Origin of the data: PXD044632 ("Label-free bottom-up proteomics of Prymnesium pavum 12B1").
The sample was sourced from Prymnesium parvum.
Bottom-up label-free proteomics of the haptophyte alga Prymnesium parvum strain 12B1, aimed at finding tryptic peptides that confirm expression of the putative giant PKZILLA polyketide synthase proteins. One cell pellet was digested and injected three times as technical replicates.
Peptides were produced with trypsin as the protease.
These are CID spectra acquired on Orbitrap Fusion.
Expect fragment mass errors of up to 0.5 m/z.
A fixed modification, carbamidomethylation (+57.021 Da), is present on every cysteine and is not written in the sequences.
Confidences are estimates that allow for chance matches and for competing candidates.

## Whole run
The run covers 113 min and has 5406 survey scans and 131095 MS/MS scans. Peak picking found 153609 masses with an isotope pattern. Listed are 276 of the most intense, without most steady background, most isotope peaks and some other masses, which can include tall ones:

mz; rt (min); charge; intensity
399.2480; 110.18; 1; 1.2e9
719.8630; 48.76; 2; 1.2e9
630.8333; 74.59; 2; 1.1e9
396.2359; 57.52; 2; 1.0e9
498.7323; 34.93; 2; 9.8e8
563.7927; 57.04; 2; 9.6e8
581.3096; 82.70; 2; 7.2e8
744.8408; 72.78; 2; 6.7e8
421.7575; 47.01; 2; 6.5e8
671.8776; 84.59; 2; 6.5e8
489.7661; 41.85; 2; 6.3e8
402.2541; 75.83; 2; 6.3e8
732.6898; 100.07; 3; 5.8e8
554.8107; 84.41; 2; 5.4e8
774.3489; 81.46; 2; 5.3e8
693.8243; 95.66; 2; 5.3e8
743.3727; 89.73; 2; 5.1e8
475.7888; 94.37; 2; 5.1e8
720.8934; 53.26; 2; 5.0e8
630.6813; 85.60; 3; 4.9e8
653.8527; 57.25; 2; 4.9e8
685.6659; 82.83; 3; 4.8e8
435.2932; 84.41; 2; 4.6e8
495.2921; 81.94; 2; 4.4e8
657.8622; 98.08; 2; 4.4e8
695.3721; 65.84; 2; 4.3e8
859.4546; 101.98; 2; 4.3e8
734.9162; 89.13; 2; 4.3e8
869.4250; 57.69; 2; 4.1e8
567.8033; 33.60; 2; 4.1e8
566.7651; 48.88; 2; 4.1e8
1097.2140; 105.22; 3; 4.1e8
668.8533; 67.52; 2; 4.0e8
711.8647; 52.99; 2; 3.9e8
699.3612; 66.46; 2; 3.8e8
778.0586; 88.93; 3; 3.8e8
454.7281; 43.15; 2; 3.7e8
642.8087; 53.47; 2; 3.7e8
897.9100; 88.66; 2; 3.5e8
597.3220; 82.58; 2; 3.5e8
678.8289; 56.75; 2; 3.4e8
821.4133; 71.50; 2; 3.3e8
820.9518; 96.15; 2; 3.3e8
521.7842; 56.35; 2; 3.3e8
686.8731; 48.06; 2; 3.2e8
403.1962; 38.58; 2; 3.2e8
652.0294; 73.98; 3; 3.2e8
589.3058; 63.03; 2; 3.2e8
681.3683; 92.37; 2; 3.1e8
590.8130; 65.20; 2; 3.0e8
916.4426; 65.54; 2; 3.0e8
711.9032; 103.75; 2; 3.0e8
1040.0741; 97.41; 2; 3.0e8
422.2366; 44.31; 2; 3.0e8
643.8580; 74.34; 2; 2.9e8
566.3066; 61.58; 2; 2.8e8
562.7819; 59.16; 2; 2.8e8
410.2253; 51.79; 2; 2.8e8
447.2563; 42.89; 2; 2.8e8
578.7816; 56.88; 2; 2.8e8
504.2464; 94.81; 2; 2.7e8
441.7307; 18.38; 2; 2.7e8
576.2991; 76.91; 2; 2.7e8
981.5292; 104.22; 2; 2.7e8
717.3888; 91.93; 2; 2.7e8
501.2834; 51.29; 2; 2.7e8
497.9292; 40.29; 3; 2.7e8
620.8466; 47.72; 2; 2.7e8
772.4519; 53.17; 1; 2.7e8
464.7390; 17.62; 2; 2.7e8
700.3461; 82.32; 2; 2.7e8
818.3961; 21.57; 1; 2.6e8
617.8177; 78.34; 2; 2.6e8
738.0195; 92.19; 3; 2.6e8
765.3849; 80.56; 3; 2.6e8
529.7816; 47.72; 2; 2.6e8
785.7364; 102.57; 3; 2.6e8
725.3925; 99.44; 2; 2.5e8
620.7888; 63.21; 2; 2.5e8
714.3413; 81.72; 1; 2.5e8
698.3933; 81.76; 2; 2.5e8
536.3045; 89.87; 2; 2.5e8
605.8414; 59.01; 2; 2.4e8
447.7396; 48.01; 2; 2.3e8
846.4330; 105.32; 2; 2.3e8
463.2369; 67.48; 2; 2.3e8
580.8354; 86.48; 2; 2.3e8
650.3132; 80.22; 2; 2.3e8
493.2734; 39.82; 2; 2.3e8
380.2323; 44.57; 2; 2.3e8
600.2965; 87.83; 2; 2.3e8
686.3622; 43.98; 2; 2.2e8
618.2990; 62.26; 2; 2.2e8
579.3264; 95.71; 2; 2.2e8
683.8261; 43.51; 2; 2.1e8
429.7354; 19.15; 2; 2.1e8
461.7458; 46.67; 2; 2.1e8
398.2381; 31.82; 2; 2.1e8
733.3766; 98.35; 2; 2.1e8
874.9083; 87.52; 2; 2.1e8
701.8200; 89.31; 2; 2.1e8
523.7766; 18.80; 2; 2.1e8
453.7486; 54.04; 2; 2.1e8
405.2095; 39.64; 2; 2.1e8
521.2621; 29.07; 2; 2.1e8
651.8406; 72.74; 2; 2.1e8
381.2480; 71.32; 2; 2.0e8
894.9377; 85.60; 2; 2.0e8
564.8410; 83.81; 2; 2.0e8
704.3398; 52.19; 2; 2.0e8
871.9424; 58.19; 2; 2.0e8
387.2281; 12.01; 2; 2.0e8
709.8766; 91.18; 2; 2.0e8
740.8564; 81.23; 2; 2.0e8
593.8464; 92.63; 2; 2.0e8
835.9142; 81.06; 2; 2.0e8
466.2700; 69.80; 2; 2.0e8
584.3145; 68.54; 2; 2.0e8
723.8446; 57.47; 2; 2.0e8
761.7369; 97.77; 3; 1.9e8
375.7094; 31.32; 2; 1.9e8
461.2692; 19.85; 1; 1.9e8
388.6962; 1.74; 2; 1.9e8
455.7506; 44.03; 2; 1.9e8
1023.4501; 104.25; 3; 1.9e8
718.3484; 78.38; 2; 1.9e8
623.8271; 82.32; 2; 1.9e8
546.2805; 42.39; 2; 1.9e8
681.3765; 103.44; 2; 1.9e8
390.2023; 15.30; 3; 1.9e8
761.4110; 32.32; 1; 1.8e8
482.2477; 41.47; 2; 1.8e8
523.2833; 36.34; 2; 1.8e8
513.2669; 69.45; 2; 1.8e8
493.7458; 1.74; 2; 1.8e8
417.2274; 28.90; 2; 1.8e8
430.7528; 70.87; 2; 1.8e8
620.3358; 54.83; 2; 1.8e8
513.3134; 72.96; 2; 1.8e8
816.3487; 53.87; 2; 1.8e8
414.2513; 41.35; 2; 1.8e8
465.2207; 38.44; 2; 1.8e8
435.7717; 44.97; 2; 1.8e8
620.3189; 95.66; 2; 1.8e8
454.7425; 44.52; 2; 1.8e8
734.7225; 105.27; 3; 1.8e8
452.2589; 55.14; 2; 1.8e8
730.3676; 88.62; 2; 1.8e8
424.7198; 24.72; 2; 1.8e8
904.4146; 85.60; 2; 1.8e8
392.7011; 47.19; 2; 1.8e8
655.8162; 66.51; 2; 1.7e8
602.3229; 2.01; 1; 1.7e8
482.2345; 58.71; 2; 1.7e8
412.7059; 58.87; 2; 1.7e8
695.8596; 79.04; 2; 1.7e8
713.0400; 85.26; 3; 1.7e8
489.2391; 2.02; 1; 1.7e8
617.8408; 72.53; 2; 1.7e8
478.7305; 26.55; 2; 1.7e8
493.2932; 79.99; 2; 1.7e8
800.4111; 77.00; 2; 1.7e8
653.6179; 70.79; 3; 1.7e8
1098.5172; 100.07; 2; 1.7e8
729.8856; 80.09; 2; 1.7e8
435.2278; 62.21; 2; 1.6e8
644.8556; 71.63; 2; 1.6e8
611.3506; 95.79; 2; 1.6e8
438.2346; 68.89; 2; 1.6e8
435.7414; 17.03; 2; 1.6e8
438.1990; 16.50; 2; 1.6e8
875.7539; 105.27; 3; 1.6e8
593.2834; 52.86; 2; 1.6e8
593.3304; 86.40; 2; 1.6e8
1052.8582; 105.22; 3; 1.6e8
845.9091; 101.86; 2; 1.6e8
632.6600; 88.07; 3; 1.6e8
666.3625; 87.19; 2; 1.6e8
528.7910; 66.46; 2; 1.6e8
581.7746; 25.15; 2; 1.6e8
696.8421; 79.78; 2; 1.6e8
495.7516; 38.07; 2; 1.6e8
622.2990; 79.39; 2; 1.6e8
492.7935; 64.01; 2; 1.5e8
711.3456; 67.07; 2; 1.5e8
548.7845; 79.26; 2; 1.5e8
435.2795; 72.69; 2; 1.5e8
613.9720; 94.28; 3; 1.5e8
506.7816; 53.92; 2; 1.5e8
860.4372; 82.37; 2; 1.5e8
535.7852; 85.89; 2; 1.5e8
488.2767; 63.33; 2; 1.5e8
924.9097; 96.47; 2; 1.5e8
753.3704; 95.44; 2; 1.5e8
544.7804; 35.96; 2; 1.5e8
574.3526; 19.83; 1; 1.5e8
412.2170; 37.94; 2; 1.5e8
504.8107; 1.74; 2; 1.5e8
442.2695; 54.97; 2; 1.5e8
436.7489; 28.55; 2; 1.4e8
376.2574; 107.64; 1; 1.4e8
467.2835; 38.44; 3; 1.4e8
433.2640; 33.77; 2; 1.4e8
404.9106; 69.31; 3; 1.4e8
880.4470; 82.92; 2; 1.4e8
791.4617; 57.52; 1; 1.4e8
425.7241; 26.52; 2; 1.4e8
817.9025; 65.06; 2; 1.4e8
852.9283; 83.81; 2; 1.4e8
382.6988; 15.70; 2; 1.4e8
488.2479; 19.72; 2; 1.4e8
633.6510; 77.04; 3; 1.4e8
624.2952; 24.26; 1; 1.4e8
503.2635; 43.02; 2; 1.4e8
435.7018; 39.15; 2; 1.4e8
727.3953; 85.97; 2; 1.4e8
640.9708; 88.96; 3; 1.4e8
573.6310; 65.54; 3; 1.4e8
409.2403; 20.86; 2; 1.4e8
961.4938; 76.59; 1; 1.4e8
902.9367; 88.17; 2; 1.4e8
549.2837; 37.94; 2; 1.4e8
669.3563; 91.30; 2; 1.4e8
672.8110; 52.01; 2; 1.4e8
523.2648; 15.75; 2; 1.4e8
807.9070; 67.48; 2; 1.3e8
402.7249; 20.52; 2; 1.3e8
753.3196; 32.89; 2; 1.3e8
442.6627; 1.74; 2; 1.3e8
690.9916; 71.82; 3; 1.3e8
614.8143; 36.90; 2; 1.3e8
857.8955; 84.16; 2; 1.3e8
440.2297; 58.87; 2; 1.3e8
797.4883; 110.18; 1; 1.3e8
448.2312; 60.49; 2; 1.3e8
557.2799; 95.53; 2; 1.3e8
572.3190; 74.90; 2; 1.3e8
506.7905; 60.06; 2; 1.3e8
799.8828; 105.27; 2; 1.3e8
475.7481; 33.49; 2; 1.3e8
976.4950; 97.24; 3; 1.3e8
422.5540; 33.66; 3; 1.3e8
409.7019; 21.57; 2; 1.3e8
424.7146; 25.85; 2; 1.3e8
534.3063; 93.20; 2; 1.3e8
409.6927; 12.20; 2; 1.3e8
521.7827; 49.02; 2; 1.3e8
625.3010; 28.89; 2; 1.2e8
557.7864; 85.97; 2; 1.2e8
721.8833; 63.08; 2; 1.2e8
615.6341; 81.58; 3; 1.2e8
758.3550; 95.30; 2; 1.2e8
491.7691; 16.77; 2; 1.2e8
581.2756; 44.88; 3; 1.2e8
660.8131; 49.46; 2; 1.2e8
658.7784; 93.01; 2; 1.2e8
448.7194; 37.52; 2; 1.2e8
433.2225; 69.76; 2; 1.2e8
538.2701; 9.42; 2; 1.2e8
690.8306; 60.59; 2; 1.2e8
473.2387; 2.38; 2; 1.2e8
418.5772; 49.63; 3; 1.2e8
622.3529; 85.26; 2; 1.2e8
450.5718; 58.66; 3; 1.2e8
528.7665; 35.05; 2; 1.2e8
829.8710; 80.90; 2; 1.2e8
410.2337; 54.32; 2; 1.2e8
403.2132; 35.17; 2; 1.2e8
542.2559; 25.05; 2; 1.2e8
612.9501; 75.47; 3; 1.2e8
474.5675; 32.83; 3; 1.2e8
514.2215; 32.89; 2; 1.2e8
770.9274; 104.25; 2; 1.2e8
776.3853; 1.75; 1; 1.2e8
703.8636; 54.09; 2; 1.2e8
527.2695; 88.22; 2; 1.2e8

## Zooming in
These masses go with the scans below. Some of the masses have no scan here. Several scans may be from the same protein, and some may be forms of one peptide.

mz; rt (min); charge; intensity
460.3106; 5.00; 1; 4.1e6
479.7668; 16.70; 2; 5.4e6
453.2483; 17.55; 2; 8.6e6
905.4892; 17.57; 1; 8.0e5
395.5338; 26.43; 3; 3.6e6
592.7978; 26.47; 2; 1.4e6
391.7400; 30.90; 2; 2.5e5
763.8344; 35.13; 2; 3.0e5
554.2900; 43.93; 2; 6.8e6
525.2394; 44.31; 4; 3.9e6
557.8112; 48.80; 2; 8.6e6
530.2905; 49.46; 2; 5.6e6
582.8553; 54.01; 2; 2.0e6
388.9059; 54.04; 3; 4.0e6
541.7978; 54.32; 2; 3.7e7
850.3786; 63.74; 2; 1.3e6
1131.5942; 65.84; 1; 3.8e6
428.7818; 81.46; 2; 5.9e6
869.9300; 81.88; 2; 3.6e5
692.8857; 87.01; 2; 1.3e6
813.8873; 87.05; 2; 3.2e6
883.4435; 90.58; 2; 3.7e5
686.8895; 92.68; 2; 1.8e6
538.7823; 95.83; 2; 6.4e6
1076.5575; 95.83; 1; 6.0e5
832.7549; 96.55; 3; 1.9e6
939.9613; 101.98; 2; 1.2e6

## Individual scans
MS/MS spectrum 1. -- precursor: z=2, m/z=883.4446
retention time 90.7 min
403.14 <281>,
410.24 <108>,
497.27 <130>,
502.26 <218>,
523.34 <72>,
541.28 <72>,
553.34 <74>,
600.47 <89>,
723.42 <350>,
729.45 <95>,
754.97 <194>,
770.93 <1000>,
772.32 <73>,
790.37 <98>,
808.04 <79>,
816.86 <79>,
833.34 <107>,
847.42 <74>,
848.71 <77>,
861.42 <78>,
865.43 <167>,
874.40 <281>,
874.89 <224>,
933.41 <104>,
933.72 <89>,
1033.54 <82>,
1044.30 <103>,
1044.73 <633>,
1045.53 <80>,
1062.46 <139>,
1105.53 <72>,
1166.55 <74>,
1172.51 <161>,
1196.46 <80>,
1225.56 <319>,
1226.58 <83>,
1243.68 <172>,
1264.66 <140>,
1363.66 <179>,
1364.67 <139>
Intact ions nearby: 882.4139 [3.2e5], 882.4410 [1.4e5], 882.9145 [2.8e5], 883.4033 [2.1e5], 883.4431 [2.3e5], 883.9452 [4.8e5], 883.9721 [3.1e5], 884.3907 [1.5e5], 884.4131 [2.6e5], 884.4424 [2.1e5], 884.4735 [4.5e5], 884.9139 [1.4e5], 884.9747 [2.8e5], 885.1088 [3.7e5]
Peak labels:
* 403.14 = y5
* 502.26 = y6
* 729.45 = y8
* 933.41 = y10
* 1062.46 = y11
* 1225.56 = y12
* 790.37 = y16 2+
* 541.28 = b6
* 833.34 = b8
* 1264.66 = b12
* 1363.66 = b13
* 410.24 = b5-H2O
* 523.34 = b6-H2O
* 874.40 = prec-H2O 2+
* 1226.58 = y12 iso1
* 1364.67 = b13 iso1
Candidate peptides:
#1 SVIGALYEGM[+15.9949]QVVGGGGR (probable)
Source protein: ABC transporter domain-containing protein (AB1Y20_015341, A0AB34K0K0)

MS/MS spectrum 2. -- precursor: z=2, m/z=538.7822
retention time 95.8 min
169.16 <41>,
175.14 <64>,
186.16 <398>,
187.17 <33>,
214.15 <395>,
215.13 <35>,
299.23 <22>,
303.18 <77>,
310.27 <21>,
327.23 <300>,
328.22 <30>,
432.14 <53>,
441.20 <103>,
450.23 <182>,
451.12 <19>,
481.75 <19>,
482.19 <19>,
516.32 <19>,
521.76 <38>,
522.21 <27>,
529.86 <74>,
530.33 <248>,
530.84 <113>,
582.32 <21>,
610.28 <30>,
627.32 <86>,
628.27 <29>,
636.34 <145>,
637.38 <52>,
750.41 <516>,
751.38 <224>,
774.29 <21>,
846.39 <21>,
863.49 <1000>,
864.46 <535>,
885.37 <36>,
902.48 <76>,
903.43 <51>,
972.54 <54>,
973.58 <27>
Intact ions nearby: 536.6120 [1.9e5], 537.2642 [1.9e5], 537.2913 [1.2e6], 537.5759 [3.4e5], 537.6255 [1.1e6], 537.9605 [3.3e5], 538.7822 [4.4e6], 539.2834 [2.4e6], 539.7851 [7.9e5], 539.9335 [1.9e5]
Peak labels:
* 175.14 = y1
* 303.18 = y2
* 450.23 = y3
* 636.34 = y4
* 750.41 = y5
* 863.49 = y6
* 214.15 = b2
* 327.23 = b3
* 441.20 = b4
* 627.32 = b5
* 774.29 = b6
* 902.48 = b7
* 846.39 = y6-NH3
* 310.27 = b3-NH3
* 610.28 = b5-NH3
* 885.37 = b7-NH3
* 186.16 = a2
* 299.23 = a3
* 529.86 = prec-H2O 2+
* 451.12 = y3 iso1
* 628.27 = b5 iso1
* 637.38 = y4 iso1
* 751.38 = y5 iso1
* 864.46 = y6 iso1
* 903.43 = b7 iso1
Candidate peptides:
#1 NVLNWFQR (confident)
Source protein: NADH:ubiquinone oxidoreductase-like 20kDa subunit domain-containing protein (AB1Y20_007999, A0AB34ISY9)

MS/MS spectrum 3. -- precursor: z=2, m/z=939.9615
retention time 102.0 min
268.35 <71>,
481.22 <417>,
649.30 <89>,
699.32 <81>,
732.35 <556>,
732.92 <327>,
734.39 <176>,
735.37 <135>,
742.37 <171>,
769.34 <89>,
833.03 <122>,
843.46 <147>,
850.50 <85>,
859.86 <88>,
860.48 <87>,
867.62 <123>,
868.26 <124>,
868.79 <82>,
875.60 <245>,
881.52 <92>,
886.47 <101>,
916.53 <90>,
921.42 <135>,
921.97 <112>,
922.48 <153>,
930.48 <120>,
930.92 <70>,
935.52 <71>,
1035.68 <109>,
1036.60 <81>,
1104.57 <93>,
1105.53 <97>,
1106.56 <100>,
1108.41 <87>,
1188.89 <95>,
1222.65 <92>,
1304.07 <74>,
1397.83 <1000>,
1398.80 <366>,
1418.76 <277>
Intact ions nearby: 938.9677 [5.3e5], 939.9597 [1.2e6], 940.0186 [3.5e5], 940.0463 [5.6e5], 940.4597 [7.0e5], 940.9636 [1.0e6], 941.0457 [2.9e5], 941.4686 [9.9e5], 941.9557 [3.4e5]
Peak labels:
* 921.42 = y8
* 1036.60 = y9
* 1222.65 = y10
* 1418.76 = y12
* 843.46 = b8
* 930.92 = prec-H2O 2+
Candidate peptides:
#1 NSTASPVWDEQLFLSGK (probable)
Source protein: Calmodulin (AB1Y20_003861, A0AB34J7S2)

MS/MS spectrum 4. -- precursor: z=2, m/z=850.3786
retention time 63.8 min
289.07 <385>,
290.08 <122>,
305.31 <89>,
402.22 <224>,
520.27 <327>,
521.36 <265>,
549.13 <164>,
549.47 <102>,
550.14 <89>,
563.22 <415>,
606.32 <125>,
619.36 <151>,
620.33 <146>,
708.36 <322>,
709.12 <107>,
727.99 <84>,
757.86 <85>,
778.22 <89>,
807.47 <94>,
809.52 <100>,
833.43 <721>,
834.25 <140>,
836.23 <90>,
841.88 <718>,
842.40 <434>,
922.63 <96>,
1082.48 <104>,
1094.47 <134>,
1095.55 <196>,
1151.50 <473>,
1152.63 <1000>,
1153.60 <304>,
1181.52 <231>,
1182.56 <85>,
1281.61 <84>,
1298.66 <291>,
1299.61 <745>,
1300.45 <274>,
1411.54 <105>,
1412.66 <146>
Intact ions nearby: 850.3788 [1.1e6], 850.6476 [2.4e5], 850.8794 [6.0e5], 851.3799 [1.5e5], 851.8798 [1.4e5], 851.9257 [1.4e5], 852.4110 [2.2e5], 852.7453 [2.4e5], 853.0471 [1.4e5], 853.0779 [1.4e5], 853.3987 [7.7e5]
Peak labels:
* 305.31 = y3
* 520.27 = y6
* 619.36 = y7
* 922.63 = y10
* 1094.47 = y12
* 1151.50 = y13
* 1298.66 = y14
* 1411.54 = y15
* 289.07 = b3
* 402.22 = b4
* 549.13 = b5
* 606.32 = b6
* 778.22 = b8
* 1281.61 = y14-NH3
Candidate peptides:
#1 CGALFGGDSSEVGSAASK (probable)
Source protein: ABC transporter domain-containing protein (AB1Y20_015341, A0AB34K0K0)

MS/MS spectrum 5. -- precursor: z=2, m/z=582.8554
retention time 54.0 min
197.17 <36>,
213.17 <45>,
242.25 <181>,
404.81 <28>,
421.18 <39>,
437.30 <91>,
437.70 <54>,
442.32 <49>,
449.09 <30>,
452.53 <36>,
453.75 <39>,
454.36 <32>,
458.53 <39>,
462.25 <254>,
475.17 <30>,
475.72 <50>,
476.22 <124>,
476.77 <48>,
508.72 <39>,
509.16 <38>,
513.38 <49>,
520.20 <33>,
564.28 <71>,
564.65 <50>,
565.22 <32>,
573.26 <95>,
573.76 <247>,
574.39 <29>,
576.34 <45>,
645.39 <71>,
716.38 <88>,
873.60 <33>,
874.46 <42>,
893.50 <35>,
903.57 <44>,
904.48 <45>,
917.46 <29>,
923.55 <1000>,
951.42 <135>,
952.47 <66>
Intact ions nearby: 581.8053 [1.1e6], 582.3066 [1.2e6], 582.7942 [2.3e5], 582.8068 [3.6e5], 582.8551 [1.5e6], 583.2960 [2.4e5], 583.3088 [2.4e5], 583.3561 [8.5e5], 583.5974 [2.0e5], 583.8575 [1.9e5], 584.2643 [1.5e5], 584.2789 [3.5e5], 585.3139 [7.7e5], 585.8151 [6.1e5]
Peak labels:
* 442.32 = y4
* 513.38 = y5
* 923.55 = y9
* 462.25 = y9 2+
* 242.25 = b2
* 893.50 = b9
* 564.28 = b5-NH3
* 573.76 = prec-H2O 2+
Candidate peptides:
#1 LKPEIAAGLPR (probable)
Source protein: ABC transporter domain-containing protein (AB1Y20_015341, A0AB34K0K0)

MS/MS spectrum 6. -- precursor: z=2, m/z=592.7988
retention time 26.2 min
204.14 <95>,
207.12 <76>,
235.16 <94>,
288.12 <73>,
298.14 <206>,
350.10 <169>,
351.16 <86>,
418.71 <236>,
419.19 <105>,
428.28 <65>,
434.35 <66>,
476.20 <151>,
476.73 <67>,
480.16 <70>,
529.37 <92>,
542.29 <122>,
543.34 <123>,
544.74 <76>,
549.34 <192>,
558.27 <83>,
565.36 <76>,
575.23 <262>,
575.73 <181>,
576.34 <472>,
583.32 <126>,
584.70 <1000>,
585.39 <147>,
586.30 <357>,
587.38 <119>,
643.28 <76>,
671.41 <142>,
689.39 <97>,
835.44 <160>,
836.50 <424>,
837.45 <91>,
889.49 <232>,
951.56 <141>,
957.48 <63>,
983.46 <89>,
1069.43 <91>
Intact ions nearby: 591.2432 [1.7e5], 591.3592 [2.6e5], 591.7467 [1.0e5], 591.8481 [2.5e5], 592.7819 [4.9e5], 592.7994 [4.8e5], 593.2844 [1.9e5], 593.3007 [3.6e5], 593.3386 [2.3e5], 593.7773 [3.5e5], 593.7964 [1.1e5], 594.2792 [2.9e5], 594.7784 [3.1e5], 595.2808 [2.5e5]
Peak labels:
* 835.44 = y7
* 543.34 = y9 2+
* 350.10 = b3
* 576.34 = b5
* 689.39 = b6
* 836.50 = b7
* 558.27 = b5-H2O
* 671.41 = b6-H2O
* 584.70 = prec-NH3 2+
* 837.45 = b7 iso1
Candidate peptides:
#1 VSYEPLFSSR (probable)
Source protein: Mitochondrial fission process protein 1 (AB1Y20_001275, A0AB34KAL5)

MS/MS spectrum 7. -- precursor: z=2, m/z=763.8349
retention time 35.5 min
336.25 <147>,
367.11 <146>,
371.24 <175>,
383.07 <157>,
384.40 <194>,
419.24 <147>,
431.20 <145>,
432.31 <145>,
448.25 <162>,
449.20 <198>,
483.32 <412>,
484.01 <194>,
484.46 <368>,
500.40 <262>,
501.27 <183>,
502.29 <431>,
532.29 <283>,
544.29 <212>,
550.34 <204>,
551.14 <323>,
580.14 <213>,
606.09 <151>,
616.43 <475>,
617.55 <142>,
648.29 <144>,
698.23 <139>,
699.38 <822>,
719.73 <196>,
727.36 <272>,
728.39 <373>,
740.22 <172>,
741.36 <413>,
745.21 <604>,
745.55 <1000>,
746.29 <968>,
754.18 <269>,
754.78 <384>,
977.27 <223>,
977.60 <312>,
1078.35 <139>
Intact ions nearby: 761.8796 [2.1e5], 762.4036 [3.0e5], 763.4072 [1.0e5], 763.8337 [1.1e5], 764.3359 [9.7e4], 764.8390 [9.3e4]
Peak labels:
* 977.60 = y8
* 1078.35 = y9
* 336.25 = b3
* 449.20 = b4
* 550.34 = b5
* 431.20 = b4-H2O
* 532.29 = b5-H2O
* 754.78 = prec-H2O 2+
Candidate peptides:
#1 SM[+15.9949]TLTPEEEAQM[+15.9949]K (probable)
Source protein: ABC transporter domain-containing protein (AB1Y20_015341, A0AB34K0K0)

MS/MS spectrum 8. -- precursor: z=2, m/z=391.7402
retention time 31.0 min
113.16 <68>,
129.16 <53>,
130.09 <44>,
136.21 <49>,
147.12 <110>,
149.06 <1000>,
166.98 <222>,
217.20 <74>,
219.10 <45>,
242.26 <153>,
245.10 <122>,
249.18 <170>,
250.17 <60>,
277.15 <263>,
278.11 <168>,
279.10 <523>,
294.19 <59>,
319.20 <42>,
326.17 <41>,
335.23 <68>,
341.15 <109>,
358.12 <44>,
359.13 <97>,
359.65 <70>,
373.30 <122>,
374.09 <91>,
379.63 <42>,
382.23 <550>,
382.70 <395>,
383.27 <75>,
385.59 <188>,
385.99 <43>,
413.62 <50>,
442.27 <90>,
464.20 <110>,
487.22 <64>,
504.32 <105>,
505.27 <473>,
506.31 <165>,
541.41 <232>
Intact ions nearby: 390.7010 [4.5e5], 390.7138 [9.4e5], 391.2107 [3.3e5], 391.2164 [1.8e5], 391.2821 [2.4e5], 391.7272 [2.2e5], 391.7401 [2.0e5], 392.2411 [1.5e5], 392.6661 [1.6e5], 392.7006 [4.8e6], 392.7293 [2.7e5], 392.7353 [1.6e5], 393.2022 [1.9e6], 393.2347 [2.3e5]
Peak labels:
* 147.12 = y1
* 541.41 = y5
* 335.23 = y6 2+
* 242.26 = b2
* 129.16 = y1-H2O
* 341.15 = y3 or b3
* 442.27 = y4 or b4
* 382.70 = prec-H2O 2+
Candidate peptides:
#1 IQVTPPK (confident)
Source protein: Calmodulin (AB1Y20_003861, A0AB34J7S2)

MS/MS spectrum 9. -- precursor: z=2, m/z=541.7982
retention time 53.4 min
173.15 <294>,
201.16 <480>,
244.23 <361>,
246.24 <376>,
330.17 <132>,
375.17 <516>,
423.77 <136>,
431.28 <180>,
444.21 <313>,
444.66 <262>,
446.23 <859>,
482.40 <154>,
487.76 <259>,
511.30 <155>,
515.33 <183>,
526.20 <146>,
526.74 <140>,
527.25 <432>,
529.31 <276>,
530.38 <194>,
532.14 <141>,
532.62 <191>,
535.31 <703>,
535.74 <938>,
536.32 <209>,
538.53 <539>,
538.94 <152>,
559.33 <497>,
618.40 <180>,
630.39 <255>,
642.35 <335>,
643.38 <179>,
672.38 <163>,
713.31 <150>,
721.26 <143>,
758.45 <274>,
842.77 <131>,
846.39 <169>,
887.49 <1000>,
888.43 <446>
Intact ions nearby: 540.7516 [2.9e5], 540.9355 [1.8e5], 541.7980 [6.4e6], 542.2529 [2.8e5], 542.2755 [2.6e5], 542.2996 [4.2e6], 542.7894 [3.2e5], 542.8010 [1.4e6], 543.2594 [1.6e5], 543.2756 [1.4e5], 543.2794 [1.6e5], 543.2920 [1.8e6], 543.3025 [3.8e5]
Peak labels: -
Candidate peptides: unknown

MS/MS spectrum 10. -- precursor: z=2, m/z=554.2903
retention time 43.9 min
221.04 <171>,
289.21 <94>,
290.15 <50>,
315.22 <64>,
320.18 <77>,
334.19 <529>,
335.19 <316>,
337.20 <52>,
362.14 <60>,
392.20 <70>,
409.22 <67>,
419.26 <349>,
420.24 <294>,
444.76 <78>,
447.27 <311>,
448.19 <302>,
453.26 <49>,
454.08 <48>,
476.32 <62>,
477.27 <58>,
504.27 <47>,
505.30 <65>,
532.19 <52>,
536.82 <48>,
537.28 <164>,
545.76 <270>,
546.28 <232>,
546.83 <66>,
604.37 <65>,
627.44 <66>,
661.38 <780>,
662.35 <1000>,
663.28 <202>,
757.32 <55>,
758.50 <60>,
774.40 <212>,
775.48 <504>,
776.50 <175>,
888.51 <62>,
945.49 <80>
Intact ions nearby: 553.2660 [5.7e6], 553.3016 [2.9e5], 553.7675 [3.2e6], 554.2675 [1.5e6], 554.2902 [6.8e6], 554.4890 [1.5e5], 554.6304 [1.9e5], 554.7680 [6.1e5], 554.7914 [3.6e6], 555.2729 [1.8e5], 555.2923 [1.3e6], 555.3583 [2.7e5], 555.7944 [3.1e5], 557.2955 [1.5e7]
Peak labels:
* 362.14 = y4
* 661.38 = y7
* 774.40 = y8
* 221.04 = b2
* 334.19 = b3
* 447.27 = b4
* 504.27 = b5
* 757.32 = y8-NH3
* 419.26 = a4
Candidate peptides:
#1 YGLIGQNGTGK (confident)
Source protein: ABC transporter domain-containing protein (AB1Y20_015341, A0AB34K0K0)

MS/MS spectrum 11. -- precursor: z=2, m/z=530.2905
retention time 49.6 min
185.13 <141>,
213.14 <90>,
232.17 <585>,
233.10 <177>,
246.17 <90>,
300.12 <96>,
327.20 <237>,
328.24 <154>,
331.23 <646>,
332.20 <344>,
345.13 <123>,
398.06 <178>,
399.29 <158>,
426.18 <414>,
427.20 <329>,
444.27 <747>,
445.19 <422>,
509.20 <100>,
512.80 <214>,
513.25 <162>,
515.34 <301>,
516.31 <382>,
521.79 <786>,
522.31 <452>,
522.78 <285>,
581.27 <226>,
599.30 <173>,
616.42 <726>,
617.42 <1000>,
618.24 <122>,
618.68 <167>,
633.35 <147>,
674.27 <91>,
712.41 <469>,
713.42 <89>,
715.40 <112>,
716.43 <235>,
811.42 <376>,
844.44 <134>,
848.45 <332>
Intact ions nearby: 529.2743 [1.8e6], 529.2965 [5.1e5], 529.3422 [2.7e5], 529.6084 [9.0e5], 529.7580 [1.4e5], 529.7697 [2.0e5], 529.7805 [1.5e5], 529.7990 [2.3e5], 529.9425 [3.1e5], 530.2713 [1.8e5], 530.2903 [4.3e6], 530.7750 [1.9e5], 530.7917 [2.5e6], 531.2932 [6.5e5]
Peak labels:
* 232.17 = y2
* 331.23 = y3
* 515.34 = y5
* 616.42 = y6
* 715.40 = y7
* 345.13 = b4
* 327.20 = b4-H2O
* 246.17 = a3
* 444.27 = y4 or b5
* 599.30 = y6-NH3 or b7-NH3
* 521.79 = prec-H2O 2+
Candidate peptides:
#1 ESGAVTAIVGR (confident)
Source protein: ABC transporter domain-containing protein (AB1Y20_015341, A0AB34K0K0)

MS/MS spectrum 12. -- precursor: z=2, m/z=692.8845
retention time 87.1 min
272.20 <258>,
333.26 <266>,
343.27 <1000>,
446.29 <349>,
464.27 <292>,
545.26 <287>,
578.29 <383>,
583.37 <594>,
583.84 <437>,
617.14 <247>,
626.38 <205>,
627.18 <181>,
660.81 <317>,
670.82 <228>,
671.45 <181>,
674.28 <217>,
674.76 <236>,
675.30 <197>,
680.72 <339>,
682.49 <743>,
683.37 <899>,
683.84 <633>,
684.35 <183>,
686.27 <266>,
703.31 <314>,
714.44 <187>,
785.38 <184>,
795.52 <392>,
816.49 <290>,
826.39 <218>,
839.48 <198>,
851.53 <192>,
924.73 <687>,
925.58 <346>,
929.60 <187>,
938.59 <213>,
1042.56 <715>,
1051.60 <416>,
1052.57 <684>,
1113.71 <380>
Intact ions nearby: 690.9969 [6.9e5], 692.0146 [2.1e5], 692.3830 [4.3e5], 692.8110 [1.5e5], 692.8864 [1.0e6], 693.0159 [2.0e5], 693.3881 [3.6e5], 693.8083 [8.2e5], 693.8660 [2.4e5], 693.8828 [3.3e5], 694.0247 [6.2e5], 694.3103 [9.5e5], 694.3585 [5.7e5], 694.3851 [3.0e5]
Peak labels:
* 333.26 = y3
* 446.29 = y4
* 545.26 = y5
* 682.49 = y6
* 795.52 = y7
* 924.73 = y8
* 1052.57 = y9
* 583.37 = y10 2+
* 839.48 = b7
* 938.59 = b8
* 1051.60 = b9
* 683.37 = prec-H2O 2+
* 925.58 = y8 iso1
Candidate peptides:
#1 SMLQELHVLSVK selected as M+1 (confident)
Source protein: ABC transporter domain-containing protein (AB1Y20_015341, A0AB34K0K0)

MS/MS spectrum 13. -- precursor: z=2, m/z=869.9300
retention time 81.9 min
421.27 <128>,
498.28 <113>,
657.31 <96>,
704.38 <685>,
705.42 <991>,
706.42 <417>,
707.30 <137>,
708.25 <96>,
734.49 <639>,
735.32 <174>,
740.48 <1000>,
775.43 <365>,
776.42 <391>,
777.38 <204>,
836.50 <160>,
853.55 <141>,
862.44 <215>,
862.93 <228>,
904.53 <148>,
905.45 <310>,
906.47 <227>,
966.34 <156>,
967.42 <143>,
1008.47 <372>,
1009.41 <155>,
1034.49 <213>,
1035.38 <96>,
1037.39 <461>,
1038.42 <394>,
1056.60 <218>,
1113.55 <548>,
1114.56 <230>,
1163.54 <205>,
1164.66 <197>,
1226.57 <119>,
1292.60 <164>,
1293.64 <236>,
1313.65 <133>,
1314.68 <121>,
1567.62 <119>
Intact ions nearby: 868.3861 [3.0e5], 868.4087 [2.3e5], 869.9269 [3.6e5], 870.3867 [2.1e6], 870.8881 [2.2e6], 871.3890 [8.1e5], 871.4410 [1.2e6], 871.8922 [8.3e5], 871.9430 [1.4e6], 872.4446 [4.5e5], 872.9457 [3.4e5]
Peak labels: -
Candidate peptides: no peptide assigned

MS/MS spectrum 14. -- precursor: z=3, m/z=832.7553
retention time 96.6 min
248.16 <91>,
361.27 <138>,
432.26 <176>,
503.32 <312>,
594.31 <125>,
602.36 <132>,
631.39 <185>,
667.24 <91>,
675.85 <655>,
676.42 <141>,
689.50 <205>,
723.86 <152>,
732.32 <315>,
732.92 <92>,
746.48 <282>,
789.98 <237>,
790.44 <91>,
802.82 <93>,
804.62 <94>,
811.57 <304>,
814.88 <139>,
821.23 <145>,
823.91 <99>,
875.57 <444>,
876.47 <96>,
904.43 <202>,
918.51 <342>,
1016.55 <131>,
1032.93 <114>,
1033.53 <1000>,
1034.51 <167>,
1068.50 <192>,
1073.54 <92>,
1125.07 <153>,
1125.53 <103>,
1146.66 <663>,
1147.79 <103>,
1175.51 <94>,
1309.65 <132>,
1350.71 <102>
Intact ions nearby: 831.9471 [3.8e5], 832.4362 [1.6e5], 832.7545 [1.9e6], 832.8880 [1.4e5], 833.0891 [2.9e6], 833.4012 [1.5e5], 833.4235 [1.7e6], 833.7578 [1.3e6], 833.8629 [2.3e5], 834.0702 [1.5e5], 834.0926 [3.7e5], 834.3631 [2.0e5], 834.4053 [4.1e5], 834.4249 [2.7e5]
Peak labels:
* 248.16 = y2
* 361.27 = y3
* 432.26 = y4
* 503.32 = y5
* 602.36 = y6
* 689.50 = y7
* 918.51 = y9
* 1033.53 = y10
* 1146.66 = y11
* 1309.65 = y12
* 811.57 = y15 2+
* 631.39 = b6
* 746.48 = b7
* 875.57 = b8
* 1073.54 = b10
* 594.31 = b11 2+
* 1350.71 = b12
* 675.85 = b12 2+
* 732.32 = b13 2+
* 789.98 = b14 2+
* 904.43 = b16 2+
* 1032.93 = b19 2+
* 1068.50 = b20 2+
* 1125.07 = b21 2+
* 1175.51 = b22 2+
* 723.86 = b13-NH3 2+ or b13-H2O 2+
* 1016.55 = y10-NH3 or y19-H2O 2+
* 876.47 = b8 iso1
* 1034.51 = y10 iso1
* 1147.79 = y11 iso1
Candidate peptides:
#1 PHVIALDEPTNYLDNDSVAALTK (confident)
Source protein: ABC transporter domain-containing protein (AB1Y20_015341, A0AB34K0K0)

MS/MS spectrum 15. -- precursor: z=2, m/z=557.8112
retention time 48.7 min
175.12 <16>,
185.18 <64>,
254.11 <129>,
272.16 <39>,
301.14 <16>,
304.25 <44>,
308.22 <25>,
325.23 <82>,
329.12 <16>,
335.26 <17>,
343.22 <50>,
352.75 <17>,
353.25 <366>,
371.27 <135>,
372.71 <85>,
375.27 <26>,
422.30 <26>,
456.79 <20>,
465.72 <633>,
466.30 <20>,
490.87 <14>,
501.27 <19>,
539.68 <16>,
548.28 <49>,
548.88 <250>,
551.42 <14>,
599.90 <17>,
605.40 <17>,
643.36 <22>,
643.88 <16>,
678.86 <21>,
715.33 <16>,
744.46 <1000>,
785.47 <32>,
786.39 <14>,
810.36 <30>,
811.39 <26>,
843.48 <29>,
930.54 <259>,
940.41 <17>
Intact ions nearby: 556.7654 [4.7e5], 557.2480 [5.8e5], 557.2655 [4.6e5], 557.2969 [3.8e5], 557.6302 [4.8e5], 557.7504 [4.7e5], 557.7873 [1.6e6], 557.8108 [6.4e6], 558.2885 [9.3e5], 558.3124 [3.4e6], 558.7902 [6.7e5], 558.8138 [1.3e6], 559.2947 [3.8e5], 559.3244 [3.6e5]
Peak labels:
* 175.12 = y1
* 375.27 = y3
* 744.46 = y7
* 372.71 = y7 2+
* 843.48 = y8
* 422.30 = y8 2+
* 930.54 = y9
* 465.72 = y9 2+
* 185.18 = b2
* 272.16 = b3
* 371.27 = b4
* 456.79 = y9-H2O 2+
* 254.11 = b3-H2O
* 353.25 = b4-H2O
* 343.22 = a4
* 548.88 = prec-H2O 2+
Candidate peptides:
#1 ALSVPNSATVR (confident)
Source protein: ABC transporter domain-containing protein (AB1Y20_015341, A0AB34K0K0)

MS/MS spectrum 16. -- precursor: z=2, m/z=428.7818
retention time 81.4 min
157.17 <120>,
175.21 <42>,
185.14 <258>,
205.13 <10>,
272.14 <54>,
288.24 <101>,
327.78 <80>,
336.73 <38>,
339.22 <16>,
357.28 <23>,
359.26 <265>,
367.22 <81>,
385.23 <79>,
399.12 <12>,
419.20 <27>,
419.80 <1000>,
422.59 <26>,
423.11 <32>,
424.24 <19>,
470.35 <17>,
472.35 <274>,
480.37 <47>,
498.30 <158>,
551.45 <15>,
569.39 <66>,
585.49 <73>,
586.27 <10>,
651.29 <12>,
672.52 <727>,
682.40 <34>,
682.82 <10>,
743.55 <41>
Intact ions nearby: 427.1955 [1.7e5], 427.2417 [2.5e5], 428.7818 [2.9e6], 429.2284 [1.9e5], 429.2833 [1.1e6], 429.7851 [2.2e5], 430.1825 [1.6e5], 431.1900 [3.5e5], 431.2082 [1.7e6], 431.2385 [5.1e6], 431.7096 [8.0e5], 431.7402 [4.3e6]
Peak labels:
* 175.21 = y1
* 288.24 = y2
* 359.26 = y3
* 472.35 = y4
* 585.49 = y5
* 672.52 = y6
* 336.73 = y6 2+
* 743.55 = y7
* 185.14 = b2
* 272.14 = b3
* 385.23 = b4
* 498.30 = b5
* 569.39 = b6
* 682.40 = b7
* 327.78 = y6-H2O 2+
* 367.22 = b4-H2O
* 480.37 = b5-H2O
* 357.28 = a4
* 157.17 = a2 or y1-H2O
* 419.80 = prec-H2O 2+
Candidate peptides:
#1 LASLLALR (confident)
Source protein: ABC transporter domain-containing protein (AB1Y20_015341, A0AB34K0K0)

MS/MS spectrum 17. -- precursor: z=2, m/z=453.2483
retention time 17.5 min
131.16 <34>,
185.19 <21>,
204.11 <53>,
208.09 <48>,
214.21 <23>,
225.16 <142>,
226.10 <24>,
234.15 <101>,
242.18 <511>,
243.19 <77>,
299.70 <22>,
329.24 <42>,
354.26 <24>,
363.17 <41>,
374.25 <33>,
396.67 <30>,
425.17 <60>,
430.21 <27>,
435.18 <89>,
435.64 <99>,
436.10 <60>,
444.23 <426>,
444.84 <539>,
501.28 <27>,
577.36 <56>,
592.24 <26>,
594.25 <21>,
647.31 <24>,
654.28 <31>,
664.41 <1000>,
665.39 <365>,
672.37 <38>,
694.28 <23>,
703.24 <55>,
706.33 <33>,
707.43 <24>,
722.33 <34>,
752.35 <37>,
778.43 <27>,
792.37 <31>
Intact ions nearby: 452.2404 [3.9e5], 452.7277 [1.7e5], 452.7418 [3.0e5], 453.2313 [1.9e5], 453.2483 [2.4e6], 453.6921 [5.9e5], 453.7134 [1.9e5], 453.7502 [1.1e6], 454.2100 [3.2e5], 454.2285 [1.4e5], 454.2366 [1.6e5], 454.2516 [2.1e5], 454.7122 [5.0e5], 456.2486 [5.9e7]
Peak labels:
* 234.15 = y2
* 363.17 = y3
* 577.36 = y5
* 664.41 = y6
* 792.37 = y7
* 242.18 = b2
* 329.24 = b3
* 430.21 = b4
* 672.37 = b6
* 647.31 = y6-NH3
* 225.16 = b2-NH3
* 654.28 = b6-H2O
* 214.21 = a2
* 444.23 = prec-H2O 2+
* 665.39 = y6 iso1
Candidate peptides:
#1 LQSTIESK (confident)
Source protein: ABC transporter domain-containing protein (AB1Y20_015341, A0AB34K0K0)

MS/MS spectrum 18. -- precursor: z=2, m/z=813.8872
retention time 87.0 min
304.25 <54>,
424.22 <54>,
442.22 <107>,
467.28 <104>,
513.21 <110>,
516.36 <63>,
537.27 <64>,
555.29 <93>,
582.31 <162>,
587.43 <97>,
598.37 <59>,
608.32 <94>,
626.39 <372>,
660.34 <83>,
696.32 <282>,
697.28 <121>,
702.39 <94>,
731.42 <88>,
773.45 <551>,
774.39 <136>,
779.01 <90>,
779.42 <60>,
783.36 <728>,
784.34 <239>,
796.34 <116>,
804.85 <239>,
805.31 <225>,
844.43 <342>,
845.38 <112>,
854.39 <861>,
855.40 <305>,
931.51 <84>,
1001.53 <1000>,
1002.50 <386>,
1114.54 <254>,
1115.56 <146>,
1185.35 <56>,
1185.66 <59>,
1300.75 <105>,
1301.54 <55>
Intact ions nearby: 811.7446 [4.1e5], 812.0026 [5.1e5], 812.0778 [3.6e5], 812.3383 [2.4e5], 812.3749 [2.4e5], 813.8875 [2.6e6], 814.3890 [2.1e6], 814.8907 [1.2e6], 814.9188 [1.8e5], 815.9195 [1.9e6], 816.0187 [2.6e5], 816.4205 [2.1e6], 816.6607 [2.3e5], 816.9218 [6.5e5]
Peak labels:
* 304.25 = y2
* 467.28 = y3
* 582.31 = y4
* 696.32 = y5
* 783.36 = y6
* 854.39 = y7
* 1001.53 = y8
* 1114.54 = y9
* 1185.66 = y10
* 1300.75 = y11
* 442.22 = b5
* 513.21 = b6
* 626.39 = b7
* 773.45 = b8
* 844.43 = b9
* 931.51 = b10
* 424.22 = b5-H2O
* 608.32 = b7-H2O
* 598.37 = a7
* 804.85 = prec-H2O 2+
* 697.28 = y5 iso1
* 774.39 = b8 iso1
* 784.34 = y6 iso1
* 845.38 = b9 iso1
* 855.40 = y7 iso1
* 1002.50 = y8 iso1
* 1115.56 = y9 iso1
Candidate peptides:
#1 LAAADALFASNDYER (confident)
Source protein: Regulator of microtubule dynamics protein 1 (AB1Y20_012947, A0AB34IJU6)

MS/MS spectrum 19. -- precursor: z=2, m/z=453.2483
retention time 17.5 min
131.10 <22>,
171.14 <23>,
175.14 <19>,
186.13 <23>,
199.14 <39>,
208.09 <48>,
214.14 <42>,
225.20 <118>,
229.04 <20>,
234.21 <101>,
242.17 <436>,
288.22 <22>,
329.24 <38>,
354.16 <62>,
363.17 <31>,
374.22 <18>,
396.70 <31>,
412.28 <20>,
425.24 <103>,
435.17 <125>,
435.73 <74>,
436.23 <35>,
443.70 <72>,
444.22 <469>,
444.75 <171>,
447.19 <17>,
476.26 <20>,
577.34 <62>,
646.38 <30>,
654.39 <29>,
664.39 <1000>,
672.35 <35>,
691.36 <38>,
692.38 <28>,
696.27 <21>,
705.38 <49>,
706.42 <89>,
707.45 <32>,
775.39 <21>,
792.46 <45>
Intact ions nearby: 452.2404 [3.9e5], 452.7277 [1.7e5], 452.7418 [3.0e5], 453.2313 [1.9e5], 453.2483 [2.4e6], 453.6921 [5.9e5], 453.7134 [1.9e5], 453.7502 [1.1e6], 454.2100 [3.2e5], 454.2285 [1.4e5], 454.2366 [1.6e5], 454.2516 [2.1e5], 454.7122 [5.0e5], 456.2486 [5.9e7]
The same precursor as scan 17 and at about the same time. Recurring here: scan 17's b2, b3, b6, y2, y3, y5, y6 and y7.
Peak labels:
* 234.21 = y2
* 363.17 = y3
* 476.26 = y4
* 577.34 = y5
* 664.39 = y6
* 792.46 = y7
* 396.70 = y7 2+
* 242.17 = b2
* 329.24 = b3
* 672.35 = b6
* 646.38 = y6-H2O
* 775.39 = y7-NH3
* 225.20 = b2-NH3
* 412.28 = b4-H2O
* 654.39 = b6-H2O
* 214.14 = a2
* 444.22 = prec-H2O 2+
Candidate peptides:
#1 LQSTIESK (confident)
Source protein: ABC transporter domain-containing protein (AB1Y20_015341, A0AB34K0K0)

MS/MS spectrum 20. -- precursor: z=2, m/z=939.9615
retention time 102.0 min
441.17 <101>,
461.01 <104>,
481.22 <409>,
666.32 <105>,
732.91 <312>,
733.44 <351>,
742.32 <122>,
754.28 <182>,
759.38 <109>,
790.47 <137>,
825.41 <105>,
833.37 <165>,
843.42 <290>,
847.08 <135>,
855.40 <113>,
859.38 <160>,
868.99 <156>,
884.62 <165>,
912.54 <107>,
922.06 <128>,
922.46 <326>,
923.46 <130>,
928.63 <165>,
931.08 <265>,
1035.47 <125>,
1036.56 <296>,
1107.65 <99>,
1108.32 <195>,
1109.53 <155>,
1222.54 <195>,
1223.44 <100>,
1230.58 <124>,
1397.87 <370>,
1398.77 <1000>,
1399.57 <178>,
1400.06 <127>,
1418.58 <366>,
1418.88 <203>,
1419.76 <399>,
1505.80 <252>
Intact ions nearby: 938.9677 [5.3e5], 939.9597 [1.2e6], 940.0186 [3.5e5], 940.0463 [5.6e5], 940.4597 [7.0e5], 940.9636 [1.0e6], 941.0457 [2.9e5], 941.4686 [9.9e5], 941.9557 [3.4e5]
Same precursor as scan 3 and at about the same time. Shared peaks include scan 3's b8, y9, y10 and y12.
Peak labels:
* 1036.56 = y9
* 1222.54 = y10
* 1418.58 = y12
* 1505.80 = y13
* 843.42 = b8
* 825.41 = b8-H2O
* 931.08 = prec-H2O 2+
* 1223.44 = y10 iso1
Candidate peptides:
#1 NSTASPVWDEQLFLSGK (probable)
Source protein: Calmodulin (AB1Y20_003861, A0AB34J7S2)

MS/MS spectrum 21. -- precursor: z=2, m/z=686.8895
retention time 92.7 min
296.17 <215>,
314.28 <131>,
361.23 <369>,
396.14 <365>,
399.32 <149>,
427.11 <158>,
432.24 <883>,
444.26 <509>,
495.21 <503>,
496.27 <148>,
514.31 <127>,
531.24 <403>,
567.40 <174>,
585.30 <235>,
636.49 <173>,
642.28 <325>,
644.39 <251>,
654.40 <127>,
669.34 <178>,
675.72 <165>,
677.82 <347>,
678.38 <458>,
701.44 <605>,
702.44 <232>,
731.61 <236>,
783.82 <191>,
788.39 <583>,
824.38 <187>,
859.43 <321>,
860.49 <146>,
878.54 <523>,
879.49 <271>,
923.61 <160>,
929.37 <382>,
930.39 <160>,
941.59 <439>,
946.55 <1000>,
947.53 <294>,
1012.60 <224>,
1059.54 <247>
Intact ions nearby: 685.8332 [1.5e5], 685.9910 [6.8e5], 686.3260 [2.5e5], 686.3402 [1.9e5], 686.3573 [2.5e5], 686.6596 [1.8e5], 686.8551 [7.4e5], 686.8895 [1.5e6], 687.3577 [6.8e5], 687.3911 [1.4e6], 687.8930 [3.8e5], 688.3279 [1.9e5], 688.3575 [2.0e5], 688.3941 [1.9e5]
Peak labels:
* 361.23 = y3
* 432.24 = y4
* 531.24 = y5
* 644.39 = y6
* 701.44 = y7
* 788.39 = y8
* 859.43 = y9
* 946.55 = y10
* 1059.54 = y11
* 314.28 = b3
* 514.31 = b5
* 585.30 = b6
* 941.59 = b10
* 1012.60 = b11
* 296.17 = b3-H2O
* 567.40 = b6-H2O
* 654.40 = b7-H2O
* 923.61 = b10-H2O
* 399.32 = a4
* 678.38 = prec-H2O 2+
* 702.44 = y7 iso1
* 860.49 = y9 iso1
* 947.53 = y10 iso1
Candidate peptides:
#1 ISILSASGLVAADR (confident)
Source protein: Calmodulin (AB1Y20_003861, A0AB34J7S2)

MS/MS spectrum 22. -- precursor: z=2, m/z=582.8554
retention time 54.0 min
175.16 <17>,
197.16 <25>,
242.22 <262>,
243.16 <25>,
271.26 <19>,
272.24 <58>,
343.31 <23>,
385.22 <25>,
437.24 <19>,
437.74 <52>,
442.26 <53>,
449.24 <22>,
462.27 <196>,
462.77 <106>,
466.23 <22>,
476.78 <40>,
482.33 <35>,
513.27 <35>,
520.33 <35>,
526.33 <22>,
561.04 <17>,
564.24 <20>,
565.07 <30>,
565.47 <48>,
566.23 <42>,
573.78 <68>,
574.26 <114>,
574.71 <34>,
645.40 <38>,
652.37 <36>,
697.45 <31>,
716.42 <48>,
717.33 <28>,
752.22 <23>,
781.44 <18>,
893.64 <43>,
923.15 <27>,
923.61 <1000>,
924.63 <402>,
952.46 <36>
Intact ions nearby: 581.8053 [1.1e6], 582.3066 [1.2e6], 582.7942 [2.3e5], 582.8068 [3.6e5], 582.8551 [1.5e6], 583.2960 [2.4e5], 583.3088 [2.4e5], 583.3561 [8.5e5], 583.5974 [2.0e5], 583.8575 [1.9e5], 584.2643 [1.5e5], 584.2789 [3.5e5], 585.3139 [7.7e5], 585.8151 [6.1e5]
Same precursor as scan 5 and at about the same time. Recurring here: that scan's b2, b9, y4, y5, y9 and y9 2+.
Peak labels:
* 175.16 = y1
* 272.24 = y2
* 385.22 = y3
* 442.26 = y4
* 513.27 = y5
* 697.45 = y7
* 923.61 = y9
* 462.27 = y9 2+
* 526.33 = y10 2+
* 242.22 = b2
* 652.37 = b6
* 893.64 = b9
* 924.63 = y9 iso1
Candidate peptides:
#1 LKPEIAAGLPR (confident)
Source protein: ABC transporter domain-containing protein (AB1Y20_015341, A0AB34K0K0)

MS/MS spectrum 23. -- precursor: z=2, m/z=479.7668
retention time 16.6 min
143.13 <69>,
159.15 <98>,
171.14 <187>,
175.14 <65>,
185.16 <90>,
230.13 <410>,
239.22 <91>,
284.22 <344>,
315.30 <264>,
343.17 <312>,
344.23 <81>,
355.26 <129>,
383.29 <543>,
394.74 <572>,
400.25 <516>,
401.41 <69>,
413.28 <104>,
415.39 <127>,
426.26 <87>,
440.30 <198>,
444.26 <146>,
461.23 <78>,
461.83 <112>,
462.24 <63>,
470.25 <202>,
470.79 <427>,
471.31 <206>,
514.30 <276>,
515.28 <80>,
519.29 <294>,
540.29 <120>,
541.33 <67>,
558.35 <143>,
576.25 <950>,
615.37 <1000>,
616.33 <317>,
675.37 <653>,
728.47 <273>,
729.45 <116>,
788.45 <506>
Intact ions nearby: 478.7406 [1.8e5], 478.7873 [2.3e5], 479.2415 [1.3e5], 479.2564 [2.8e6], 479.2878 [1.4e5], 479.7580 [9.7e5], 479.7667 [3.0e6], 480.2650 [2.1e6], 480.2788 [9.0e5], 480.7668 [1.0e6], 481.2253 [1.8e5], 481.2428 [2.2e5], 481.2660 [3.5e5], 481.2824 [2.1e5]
Peak labels:
* 519.29 = y6
* 576.25 = y7
* 675.37 = y8
* 788.45 = y9
* 394.74 = y9 2+
* 171.14 = b2
* 284.22 = b3
* 383.29 = b4
* 440.30 = b5
* 558.35 = y7-H2O
* 143.13 = a2
* 355.26 = a4
* 444.26 = y5-H2O or y10 2+
* 470.79 = prec-H2O 2+
Candidate peptides:
#1 AVIVGGNGSGK (confident)
Source protein: ABC transporter domain-containing protein (AB1Y20_015341, A0AB34K0K0)

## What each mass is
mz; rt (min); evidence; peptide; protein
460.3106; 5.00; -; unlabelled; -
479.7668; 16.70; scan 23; AVIVGGNGSGK; ABC transporter domain-containing protein (A0AB34K0K0)
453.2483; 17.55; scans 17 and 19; LQSTIESK; ABC transporter domain-containing protein (A0AB34K0K0)
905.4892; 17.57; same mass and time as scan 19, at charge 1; LQSTIESK; ABC transporter domain-containing protein (A0AB34K0K0)
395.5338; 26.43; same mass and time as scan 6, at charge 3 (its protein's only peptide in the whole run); VSYEPLFSSR; Mitochondrial fission process protein 1 (A0AB34KAL5) (rests on one peptide)
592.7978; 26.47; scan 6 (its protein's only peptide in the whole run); VSYEPLFSSR; Mitochondrial fission process protein 1 (A0AB34KAL5) (rests on one peptide)
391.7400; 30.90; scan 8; IQVTPPK; Calmodulin (A0AB34J7S2)
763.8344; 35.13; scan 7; SM[+15.9949]TLTPEEEAQM[+15.9949]K; ABC transporter domain-containing protein (A0AB34K0K0)
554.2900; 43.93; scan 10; YGLIGQNGTGK; ABC transporter domain-containing protein (A0AB34K0K0)
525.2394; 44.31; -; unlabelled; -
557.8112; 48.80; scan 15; ALSVPNSATVR; ABC transporter domain-containing protein (A0AB34K0K0)
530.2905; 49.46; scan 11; ESGAVTAIVGR; ABC transporter domain-containing protein (A0AB34K0K0)
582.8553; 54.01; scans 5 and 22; LKPEIAAGLPR; ABC transporter domain-containing protein (A0AB34K0K0)
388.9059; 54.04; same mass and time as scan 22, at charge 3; LKPEIAAGLPR; ABC transporter domain-containing protein (A0AB34K0K0)
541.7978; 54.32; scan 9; unlabelled; -
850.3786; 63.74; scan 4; CGALFGGDSSEVGSAASK; ABC transporter domain-containing protein (A0AB34K0K0)
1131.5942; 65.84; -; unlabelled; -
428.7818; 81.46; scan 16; LASLLALR; ABC transporter domain-containing protein (A0AB34K0K0)
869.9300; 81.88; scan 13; unlabelled; -
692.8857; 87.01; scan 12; SMLQELHVLSVK selected as M+1; ABC transporter domain-containing protein (A0AB34K0K0)
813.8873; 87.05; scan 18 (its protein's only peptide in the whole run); LAAADALFASNDYER; Regulator of microtubule dynamics protein 1 (A0AB34IJU6) (rests on one peptide)
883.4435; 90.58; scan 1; SVIGALYEGM[+15.9949]QVVGGGGR; ABC transporter domain-containing protein (A0AB34K0K0)
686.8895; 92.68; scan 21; ISILSASGLVAADR; Calmodulin (A0AB34J7S2)
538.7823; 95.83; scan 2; NVLNWFQR; NADH:ubiquinone oxidoreductase-like 20kDa subunit domain-containing protein (A0AB34ISY9)
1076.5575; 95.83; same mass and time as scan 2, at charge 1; NVLNWFQR; NADH:ubiquinone oxidoreductase-like 20kDa subunit domain-containing protein (A0AB34ISY9)
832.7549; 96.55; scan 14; PHVIALDEPTNYLDNDSVAALTK; ABC transporter domain-containing protein (A0AB34K0K0)
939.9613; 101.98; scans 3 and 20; NSTASPVWDEQLFLSGK; Calmodulin (A0AB34J7S2)

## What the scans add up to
- Scans 1, 4, 5, 7, 10, 11, 12, 14, 15, 16, 17, 19, 22 and 23: 12 peptides of ABC transporter domain-containing protein (AB1Y20_015341, A0AB34K0K0). These scans cover residues 30-40, 109-126, 195-202, 260-289, 297-304, 610-620, 790-800, 921-931, 999-1022 and 1127-1149 of its 1194 residues.
- Scans 3, 8, 20 and 21: 3 peptides of Calmodulin (AB1Y20_003861, A0AB34J7S2). These scans cover residues 534-547, 711-717 and 760-776 of its 2572 residues.